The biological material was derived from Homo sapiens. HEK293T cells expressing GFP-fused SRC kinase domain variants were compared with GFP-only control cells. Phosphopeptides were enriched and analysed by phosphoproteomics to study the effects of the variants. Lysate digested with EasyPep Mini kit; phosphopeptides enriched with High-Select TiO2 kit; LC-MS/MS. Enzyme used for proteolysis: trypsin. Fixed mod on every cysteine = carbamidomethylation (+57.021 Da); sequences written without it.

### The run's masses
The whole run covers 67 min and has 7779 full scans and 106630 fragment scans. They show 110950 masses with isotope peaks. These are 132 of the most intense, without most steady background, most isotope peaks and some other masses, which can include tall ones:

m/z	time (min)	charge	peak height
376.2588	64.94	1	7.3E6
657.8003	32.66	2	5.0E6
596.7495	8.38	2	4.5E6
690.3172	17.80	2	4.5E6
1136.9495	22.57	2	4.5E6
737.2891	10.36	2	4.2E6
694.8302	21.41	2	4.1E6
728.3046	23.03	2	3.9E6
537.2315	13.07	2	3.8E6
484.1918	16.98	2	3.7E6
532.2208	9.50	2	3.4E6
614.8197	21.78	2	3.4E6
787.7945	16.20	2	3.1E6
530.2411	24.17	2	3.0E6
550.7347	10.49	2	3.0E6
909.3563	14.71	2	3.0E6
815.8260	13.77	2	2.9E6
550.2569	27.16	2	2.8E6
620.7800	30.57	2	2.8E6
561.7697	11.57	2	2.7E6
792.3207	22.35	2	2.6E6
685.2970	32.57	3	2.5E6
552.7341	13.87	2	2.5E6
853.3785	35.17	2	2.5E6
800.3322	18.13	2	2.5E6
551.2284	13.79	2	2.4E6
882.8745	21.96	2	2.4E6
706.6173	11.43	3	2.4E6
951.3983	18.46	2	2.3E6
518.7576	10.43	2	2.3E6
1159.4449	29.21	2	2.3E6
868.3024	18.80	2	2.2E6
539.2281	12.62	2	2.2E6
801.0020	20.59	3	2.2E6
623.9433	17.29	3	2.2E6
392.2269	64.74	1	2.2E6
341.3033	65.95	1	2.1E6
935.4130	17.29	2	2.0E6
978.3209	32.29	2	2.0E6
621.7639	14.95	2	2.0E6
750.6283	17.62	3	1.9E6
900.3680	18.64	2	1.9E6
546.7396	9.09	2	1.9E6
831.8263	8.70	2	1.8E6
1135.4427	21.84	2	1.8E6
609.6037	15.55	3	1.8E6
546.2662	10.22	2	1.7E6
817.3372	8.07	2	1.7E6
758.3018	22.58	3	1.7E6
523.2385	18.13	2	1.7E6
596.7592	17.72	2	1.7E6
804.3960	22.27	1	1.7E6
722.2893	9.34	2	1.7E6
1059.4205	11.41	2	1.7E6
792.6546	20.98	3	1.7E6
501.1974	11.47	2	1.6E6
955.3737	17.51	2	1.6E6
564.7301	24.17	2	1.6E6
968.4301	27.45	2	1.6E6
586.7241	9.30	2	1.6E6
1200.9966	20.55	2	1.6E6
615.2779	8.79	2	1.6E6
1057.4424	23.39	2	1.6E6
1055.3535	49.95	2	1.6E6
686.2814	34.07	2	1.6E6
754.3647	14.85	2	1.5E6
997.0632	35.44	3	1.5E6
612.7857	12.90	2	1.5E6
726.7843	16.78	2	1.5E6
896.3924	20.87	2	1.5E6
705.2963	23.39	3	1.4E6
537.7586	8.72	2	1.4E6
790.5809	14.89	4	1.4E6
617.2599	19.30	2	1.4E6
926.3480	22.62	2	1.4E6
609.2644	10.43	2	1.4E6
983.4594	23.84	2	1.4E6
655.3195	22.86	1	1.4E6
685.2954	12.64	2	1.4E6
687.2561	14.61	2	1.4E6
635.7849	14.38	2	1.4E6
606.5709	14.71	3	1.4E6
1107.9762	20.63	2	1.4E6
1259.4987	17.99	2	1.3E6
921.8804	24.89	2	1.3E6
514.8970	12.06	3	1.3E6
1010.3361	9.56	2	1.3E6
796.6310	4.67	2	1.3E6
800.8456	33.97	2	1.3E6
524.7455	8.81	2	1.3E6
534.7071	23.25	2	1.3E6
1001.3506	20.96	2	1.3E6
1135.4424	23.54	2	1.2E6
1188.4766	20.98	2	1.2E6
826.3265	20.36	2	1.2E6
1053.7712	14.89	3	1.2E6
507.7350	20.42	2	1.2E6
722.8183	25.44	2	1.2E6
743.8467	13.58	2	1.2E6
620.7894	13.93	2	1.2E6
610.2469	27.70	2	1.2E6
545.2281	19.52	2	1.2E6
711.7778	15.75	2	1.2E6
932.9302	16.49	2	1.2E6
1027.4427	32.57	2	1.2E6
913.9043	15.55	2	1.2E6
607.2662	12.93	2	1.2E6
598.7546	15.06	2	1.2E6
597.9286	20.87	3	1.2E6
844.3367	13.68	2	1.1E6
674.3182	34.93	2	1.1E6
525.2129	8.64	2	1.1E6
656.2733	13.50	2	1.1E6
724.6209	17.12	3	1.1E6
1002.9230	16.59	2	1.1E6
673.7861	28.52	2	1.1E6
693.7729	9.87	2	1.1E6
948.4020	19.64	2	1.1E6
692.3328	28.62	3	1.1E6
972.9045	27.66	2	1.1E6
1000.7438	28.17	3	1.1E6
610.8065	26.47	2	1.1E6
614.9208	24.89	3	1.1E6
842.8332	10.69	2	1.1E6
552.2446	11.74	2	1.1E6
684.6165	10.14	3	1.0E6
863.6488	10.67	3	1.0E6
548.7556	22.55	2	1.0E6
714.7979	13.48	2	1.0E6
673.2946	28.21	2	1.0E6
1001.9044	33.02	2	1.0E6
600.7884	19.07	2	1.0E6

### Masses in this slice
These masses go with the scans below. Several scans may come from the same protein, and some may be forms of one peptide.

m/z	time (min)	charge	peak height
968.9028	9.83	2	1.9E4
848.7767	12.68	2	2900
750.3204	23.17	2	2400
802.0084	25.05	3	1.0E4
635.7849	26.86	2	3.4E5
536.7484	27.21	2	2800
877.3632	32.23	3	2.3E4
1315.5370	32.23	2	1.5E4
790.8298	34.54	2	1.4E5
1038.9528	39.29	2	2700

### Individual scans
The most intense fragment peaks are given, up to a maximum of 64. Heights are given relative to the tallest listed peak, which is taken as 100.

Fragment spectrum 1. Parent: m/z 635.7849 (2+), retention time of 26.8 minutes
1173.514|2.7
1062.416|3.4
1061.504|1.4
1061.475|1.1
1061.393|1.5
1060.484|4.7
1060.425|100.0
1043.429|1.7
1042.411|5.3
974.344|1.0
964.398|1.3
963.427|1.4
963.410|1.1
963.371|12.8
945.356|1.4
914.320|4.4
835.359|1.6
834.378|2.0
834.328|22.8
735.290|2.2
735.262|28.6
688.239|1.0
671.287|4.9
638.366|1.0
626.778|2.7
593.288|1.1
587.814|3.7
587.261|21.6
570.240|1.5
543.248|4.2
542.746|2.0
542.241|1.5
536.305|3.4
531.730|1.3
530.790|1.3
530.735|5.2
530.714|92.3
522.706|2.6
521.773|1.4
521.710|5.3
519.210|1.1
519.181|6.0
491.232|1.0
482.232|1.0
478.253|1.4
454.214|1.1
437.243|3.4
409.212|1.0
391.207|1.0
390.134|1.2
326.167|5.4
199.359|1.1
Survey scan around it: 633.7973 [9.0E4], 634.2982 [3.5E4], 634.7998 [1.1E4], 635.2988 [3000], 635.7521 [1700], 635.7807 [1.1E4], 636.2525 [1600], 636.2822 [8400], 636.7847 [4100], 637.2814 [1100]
Top hit: PLPEVTDEY[Phospho]K - 0.99
From: Lupus La protein (SSB, P05455)
Identified fragments: 1060.425 is y8+, 530.714 is y8++, 735.262 is y5+, 834.328 is y6+, 587.261 is y9++, 963.371 is y7+, 519.181 is y3+, 1042.411 is y8-H2O+, 521.710 is y8-H2O++, 671.287 is PEVTDE internal, 536.305 is b5+, 437.243 is b4+, 626.778 is precursor-H2O++, 1173.514 is y9+, 945.356 is y7-H2O+

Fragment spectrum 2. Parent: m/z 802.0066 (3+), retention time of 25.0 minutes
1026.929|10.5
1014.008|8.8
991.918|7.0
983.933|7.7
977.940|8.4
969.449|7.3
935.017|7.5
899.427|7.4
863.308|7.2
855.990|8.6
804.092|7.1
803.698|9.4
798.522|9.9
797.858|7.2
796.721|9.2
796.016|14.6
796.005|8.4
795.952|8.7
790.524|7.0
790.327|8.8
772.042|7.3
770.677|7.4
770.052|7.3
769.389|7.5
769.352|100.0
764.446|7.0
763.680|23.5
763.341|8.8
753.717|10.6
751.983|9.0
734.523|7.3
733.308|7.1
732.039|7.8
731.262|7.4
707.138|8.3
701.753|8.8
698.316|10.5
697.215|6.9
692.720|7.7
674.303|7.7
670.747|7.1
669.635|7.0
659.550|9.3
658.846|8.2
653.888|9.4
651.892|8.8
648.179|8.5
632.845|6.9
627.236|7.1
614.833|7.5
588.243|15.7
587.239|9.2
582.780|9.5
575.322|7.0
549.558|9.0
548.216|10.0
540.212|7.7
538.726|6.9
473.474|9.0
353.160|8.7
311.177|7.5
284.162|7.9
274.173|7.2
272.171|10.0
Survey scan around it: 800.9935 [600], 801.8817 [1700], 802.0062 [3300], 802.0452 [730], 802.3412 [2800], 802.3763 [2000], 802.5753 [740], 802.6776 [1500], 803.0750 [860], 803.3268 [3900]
Top hit: VDHGAEIITQS[Phospho]PGRS[Phospho]SVAS[Phospho]PR - 0.25; or VDHGAEIITQS[Phospho]PGRSS[Phospho]VAS[Phospho]PR - 0.20; or VDHGAEIITQS[Phospho]PGRS[Phospho]S[Phospho]VASPR - 0.05
The site of the modification is ambiguous.
From: Microtubule-associated protein 2 (MAP2, P11137), if the peptide is right
Identified fragments for the leading candidate: 769.352 is precursor-H3PO4+++, 1026.929 is y18++, 272.171 is y2+, 587.239 is y10++, 977.940 is y18-H3PO4++, 796.005 is precursor-H2O+++, 863.308 is y7+, 670.747 is y11++, 538.726 is y9++

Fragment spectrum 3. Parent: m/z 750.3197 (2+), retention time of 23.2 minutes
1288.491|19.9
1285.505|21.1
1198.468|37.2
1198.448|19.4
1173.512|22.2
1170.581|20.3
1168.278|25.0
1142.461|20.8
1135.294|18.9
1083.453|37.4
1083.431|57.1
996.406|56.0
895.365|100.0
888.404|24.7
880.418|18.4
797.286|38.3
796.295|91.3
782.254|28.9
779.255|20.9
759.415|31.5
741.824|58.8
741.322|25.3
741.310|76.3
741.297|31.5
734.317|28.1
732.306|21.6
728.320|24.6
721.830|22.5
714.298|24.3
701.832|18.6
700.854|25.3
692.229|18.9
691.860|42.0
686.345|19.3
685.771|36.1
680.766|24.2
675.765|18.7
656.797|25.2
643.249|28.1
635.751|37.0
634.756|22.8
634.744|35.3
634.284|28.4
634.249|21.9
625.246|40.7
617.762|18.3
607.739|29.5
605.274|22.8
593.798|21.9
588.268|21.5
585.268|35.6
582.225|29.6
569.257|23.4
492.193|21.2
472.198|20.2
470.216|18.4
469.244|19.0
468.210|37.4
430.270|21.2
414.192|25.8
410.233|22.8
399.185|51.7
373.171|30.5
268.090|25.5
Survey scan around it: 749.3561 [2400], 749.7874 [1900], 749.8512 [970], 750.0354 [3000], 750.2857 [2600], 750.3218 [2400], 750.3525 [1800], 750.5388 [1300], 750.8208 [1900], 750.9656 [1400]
Top hit: LTSDSTVY[Phospho]DYAGK - 0.65; or LTSDSTVYDY[Phospho]AGK - 0.30
The site of the modification is ambiguous.
From: Cytochrome c oxidase subunit 7A2-like, mitochondrial (COX7A2L, O14548)
Identified fragments for the leading candidate: 895.365 is y7+, 796.295 is y6+, 741.310 is precursor-H2O++, 1083.431 is y9+, 996.406 is y8+, 399.185 is b4-H2O+, 1198.468 is y10+, 634.744 is y11-NH3++, 643.249 is y11++, 605.274 is b6+, 634.756 is y11-H2O++ iso1, 634.249 is y11-H2O++, 1285.505 is y11+, 779.255 is y6-NH3+, 686.345 is b7-H2O+

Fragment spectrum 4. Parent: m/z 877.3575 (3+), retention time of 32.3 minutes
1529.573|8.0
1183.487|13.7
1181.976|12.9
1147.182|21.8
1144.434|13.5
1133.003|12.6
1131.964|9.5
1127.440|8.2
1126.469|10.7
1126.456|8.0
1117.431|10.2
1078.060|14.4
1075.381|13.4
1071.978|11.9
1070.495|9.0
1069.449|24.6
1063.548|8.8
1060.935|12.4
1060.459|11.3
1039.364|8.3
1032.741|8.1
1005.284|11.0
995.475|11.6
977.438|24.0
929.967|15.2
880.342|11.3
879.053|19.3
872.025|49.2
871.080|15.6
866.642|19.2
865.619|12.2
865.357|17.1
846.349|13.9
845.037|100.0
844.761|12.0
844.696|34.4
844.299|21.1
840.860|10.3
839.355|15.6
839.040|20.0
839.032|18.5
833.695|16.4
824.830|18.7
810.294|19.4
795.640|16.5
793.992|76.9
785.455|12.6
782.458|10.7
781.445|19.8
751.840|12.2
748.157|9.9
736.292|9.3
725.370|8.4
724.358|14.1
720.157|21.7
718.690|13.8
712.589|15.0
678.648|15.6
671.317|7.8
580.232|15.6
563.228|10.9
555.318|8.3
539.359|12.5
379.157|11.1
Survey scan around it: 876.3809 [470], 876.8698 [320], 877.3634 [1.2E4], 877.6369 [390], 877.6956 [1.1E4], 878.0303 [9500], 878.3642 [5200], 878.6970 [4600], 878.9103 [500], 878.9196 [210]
Top hit: SYQNSPS[Phospho]SDDGIRPLPEY[Phospho]STEK - 0.10; or SYQNSPSS[Phospho]DDGIRPLPEY[Phospho]STEK - 0.10; or SYQNS[Phospho]PSSDDGIRPLPEY[Phospho]STEK - 0.05; or SYQNSPSSDDGIRPLPEY[Phospho]S[Phospho]TEK - 0.05
The site of the modification is ambiguous.
From: Mediator of RNA polymerase II transcription subunit 1 (MED1, Q15648), if the peptide is right
Identified fragments for the leading candidate: 845.037 is precursor-H3PO4+++ iso1, 793.992 is y20+++, 844.696 is precursor-H3PO4+++, 1069.449 is y18++, 844.299 is b7+, 580.232 is b5+, 1181.976 is y20-NH3++, 1060.935 is y18-NH3++, 379.157 is b3+, 1126.469 is y9-NH3+, 840.860 is b15-NH3++, 1127.440 is b19++, 1126.456 is y19++

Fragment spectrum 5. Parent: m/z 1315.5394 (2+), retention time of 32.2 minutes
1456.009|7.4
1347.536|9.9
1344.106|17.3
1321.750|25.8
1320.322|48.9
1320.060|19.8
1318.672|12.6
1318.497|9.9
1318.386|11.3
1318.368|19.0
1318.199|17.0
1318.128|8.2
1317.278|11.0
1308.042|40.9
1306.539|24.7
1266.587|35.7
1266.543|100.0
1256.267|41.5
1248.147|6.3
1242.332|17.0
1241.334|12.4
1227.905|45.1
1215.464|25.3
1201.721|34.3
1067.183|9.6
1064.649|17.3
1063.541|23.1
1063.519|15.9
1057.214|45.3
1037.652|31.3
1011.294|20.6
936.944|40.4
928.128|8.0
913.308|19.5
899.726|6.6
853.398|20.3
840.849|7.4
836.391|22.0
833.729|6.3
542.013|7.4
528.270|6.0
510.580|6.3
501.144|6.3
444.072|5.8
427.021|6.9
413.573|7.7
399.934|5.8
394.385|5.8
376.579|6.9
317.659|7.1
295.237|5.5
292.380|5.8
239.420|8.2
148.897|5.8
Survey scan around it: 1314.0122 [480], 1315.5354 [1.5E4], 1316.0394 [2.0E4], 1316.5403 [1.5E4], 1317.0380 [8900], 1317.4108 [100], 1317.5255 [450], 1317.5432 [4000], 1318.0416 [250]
Top hit: S[Phospho]YQNSPSS[Phospho]DDGIRPLPEYSTEK - 0.35; or S[Phospho]YQNSPS[Phospho]SDDGIRPLPEYSTEK - 0.10
The site of the modification is ambiguous.
From: Mediator of RNA polymerase II transcription subunit 1 (MED1, Q15648), if the peptide is right
Identified fragments for the leading candidate: 1266.543 is precursor-H3PO4++, 936.944 is y17-H3PO4++, 1306.539 is precursor-H2O++, 1063.541 is y9+, 1011.294 is b8+, 853.398 is y7+, 913.308 is b8-H3PO4+, 1242.332 is b10+ iso1, 1241.334 is b10+

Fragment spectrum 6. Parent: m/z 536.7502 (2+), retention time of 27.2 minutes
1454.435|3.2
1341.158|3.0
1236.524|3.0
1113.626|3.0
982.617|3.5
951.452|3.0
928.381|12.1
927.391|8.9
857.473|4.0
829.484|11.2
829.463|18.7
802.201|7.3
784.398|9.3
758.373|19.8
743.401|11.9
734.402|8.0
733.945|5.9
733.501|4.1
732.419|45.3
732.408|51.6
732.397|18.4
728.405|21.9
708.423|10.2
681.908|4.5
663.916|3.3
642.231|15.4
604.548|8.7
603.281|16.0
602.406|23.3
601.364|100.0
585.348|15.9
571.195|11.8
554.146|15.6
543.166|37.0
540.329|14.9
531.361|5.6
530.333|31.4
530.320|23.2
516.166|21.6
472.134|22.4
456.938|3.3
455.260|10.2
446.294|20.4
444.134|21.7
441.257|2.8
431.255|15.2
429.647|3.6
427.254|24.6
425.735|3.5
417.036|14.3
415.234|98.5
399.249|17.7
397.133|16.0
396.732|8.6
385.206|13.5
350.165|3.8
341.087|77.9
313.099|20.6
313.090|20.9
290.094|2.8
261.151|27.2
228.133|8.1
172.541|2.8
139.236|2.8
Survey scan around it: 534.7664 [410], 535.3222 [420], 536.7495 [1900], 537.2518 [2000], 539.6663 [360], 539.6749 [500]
Top hit: Y[Phospho]PMAVGLNK - 0.99
From: Large ribosomal subunit protein eL36 (RPL36, Q9Y3U8)
Identified fragments: 601.364 is y6+, 415.234 is y8++, 341.087 is b2+, 732.408 is y7+, 543.166 is b4+, 530.333 is y5+, 261.151 is y2+, 472.134 is b3+, 444.134 is a3+, 313.099 is a2+, 829.463 is y8+, 642.231 is b5+, 431.255 is y4+, 228.133 is LN internal

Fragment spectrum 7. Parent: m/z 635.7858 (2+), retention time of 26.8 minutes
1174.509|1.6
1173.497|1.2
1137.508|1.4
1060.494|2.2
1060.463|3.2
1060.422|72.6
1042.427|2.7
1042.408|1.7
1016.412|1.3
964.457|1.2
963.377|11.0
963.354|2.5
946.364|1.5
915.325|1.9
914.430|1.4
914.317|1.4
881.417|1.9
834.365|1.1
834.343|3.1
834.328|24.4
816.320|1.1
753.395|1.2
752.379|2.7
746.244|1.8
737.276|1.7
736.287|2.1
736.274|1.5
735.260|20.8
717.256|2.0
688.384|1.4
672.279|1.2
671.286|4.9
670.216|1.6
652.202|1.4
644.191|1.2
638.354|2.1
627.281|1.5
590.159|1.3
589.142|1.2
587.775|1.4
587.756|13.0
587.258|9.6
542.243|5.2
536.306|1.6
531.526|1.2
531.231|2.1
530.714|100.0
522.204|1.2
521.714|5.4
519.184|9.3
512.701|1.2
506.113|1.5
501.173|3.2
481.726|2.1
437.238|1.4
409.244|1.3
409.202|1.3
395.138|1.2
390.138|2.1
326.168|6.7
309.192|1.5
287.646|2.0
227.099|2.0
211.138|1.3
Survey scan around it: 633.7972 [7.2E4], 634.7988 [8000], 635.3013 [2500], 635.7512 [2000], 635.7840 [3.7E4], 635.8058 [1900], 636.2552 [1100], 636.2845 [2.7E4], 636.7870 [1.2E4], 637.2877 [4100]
Same precursor as scan 1 and at about the same time. Shared peaks include scan 1's y3+, y5+, y6+, y7+, y8+, y8++, y9+ and y9++.
Top hit: PLPEVTDEY[Phospho]K - 0.99
From: Lupus La protein (SSB, P05455)
Identified fragments: 530.714 is y8++, 1060.422 is y8+, 834.328 is y6+, 735.260 is y5+, 587.756 is y9++ iso1, 963.377 is y7+, 587.258 is y9++, 519.184 is y3+, 326.168 is PEV internal, 521.714 is y8-H2O++, 542.243 is PEVTD internal, 671.286 is PEVTDE internal, 501.173 is y3-H2O+, 752.379 is b7+, 390.138 is y2+, 717.256 is y5-H2O+, 881.417 is b8+, 1042.408 is y8-H2O+, 1174.509 is y9+ iso1, 536.306 is b5+, 437.238 is b4+, 409.244 is a4+, 522.204 is y8-NH3++, 1173.497 is y9+, 816.320 is y6-H2O+

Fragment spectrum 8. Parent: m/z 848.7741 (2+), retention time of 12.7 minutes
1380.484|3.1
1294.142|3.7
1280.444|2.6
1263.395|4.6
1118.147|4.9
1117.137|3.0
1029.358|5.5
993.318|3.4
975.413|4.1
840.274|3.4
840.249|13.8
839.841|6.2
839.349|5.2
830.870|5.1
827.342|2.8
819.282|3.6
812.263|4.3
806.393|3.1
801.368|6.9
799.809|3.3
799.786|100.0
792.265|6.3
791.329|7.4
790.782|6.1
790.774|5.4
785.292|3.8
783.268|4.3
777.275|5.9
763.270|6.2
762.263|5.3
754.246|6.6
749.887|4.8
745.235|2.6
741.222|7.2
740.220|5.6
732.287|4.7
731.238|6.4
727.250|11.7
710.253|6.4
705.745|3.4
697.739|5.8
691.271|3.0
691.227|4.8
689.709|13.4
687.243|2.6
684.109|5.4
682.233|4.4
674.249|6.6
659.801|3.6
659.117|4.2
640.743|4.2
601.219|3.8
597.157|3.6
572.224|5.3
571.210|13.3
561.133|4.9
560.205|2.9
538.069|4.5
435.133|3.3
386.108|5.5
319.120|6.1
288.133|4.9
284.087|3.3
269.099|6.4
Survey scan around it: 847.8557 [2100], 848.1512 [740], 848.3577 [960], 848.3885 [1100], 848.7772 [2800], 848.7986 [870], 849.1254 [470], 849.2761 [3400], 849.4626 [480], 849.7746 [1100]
Top hit: FAS[Phospho]DDEHDEHDENG - 0.99
From: Lupus La protein (SSB, P05455)
Identified fragments: 799.786 is precursor-H3PO4++, 840.249 is precursor-NH3++, 689.709 is b11++, 571.210 is y5+, 754.246 is b12++, 319.120 is y3+, 386.108 is b3+, 762.263 is b13-H3PO4++, 288.133 is b3-H3PO4+, 1263.395 is b10+, 682.233 is y6-H2O+, 1380.484 is y12-H3PO4+, 745.235 is b12-H2O++, 1280.444 is b11-H3PO4+

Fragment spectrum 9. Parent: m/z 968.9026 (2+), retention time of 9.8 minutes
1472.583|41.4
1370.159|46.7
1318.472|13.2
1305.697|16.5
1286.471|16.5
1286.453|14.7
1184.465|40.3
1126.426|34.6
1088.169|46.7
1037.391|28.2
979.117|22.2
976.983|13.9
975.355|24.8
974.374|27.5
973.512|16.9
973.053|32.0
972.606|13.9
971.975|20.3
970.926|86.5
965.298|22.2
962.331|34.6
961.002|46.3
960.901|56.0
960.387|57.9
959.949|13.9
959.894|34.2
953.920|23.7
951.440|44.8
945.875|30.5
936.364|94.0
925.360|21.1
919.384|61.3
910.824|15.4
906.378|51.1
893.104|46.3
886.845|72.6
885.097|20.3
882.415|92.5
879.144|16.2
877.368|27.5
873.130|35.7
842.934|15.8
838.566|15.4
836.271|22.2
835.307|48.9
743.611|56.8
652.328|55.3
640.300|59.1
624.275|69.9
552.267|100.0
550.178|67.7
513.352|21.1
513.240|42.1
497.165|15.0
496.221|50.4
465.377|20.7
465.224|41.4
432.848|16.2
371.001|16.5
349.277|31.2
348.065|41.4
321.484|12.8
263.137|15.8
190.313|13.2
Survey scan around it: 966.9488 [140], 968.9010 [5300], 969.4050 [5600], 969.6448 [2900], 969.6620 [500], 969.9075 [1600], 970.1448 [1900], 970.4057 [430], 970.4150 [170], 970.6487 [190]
Top hit: PSSHSQY[Phospho]TSSGSVSSSGSK - 0.45; or PSSHSQYTS[Phospho]SGSVSSSGSK - 0.15
The site of the modification is ambiguous.
From: Mediator of RNA polymerase II transcription subunit 1 (MED1, Q15648), if the peptide is right
Identified fragments for the leading candidate: 552.267 is y6+, 882.415 is y10+, 886.845 is b18-H2O++, 624.275 is b6+, 960.387 is precursor-NH3++, 496.221 is b5+, 951.440 is y11-H2O+, 465.224 is y5+, 1472.583 is b14+, 959.894 is precursor-H2O++, 1037.391 is b9-H2O+, 1286.471 is b12+

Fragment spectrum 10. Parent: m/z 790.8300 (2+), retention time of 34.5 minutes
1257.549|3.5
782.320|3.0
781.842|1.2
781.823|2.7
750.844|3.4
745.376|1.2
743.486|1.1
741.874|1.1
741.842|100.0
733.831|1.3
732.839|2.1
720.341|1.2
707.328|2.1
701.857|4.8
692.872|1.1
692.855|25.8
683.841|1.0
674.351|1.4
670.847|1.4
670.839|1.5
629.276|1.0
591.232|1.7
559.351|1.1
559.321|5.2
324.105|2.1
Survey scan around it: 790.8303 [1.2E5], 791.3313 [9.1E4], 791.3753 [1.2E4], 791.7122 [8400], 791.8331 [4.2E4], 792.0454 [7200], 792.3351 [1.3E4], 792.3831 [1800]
Top hit: S[Phospho]RPTS[Phospho]FADELAAR - 0.70; or S[Phospho]RPT[Phospho]SFADELAAR - 0.25
The site of the modification is ambiguous.
From: WASH complex subunit 2A (WASHC2A, Q641Q2) (or a close relative)
Identified fragments for the leading candidate: 741.842 is precursor-H3PO4++, 559.321 is y5+, 1257.549 is y11+, 782.320 is precursor-NH3++, 781.823 is precursor-H2O++, 324.105 is b2+, 707.328 is y12++, 591.232 is b5-H3PO4+, 674.351 is y6+, 745.376 is y7+, 629.276 is y11++

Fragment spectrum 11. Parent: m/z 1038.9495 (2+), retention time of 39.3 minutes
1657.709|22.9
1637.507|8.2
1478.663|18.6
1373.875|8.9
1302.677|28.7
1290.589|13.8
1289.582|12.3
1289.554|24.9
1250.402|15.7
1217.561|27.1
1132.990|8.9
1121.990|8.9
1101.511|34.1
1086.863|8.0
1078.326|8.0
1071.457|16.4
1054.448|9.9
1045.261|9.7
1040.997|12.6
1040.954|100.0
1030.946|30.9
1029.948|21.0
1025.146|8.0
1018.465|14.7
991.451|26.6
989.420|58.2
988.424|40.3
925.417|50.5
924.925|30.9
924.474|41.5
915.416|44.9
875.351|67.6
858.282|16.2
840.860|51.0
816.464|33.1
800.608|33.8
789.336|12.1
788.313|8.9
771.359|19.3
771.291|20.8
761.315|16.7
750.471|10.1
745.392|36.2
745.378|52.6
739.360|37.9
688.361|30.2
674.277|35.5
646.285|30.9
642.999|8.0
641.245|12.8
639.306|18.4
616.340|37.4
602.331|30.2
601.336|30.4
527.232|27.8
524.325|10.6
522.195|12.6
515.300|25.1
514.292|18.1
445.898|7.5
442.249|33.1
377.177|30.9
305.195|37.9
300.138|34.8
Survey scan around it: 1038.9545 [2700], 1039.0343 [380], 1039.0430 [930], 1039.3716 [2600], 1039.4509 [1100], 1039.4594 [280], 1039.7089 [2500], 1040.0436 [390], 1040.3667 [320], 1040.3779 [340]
Top hit: DNPAQDFSTLY[Phospho]GSSPLER - 0.98
From: Mediator of RNA polymerase II transcription subunit 1 (MED1, Q15648)
Identified fragments: 875.351 is b8+, 745.378 is y7+, 915.416 is y16-H2O++, 988.424 is y8+, 1101.511 is y9+, 646.285 is PAQDFS internal, 601.336 is y5+, 688.361 is y6+, 1029.948 is precursor-H2O++, 771.291 is b7-NH3+, 514.292 is y4+, 1071.457 is b10-H2O+, 1290.589 is y11+ iso1, 641.245 is b6+, 1289.582 is y11+, 788.313 is b7+

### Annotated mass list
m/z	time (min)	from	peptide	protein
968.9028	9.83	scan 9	PSSHSQY[Phospho]TSSGSVSSSGSK (only a guess)	MED1, if the peptide is right
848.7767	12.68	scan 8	FAS[Phospho]DDEHDEHDENG	SSB
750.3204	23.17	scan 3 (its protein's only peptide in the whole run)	LTSDSTVY[Phospho]DYAGK (site uncertain)	COX7A2L (rests on one peptide)
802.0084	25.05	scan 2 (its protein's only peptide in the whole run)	VDHGAEIITQS[Phospho]PGRS[Phospho]SVAS[Phospho]PR (only a guess)	MAP2, if the peptide is right (rests on one peptide)
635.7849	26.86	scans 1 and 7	PLPEVTDEY[Phospho]K	SSB
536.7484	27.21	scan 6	Y[Phospho]PMAVGLNK	RPL36
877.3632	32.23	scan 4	SYQNSPS[Phospho]SDDGIRPLPEY[Phospho]STEK (only a guess)	MED1, if the peptide is right
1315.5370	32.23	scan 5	S[Phospho]YQNSPSS[Phospho]DDGIRPLPEYSTEK (only a guess)	MED1, if the peptide is right
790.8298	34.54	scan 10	S[Phospho]RPTS[Phospho]FADELAAR (site uncertain)	WASHC2A (or a close relative)
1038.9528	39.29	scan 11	DNPAQDFSTLY[Phospho]GSSPLER	MED1

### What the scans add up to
- Scans 1, 7 and 8: 2 peptides of Lupus La protein (SSB, P05455). These scans cover residues 96-105 and 364-377 of its 408 residues.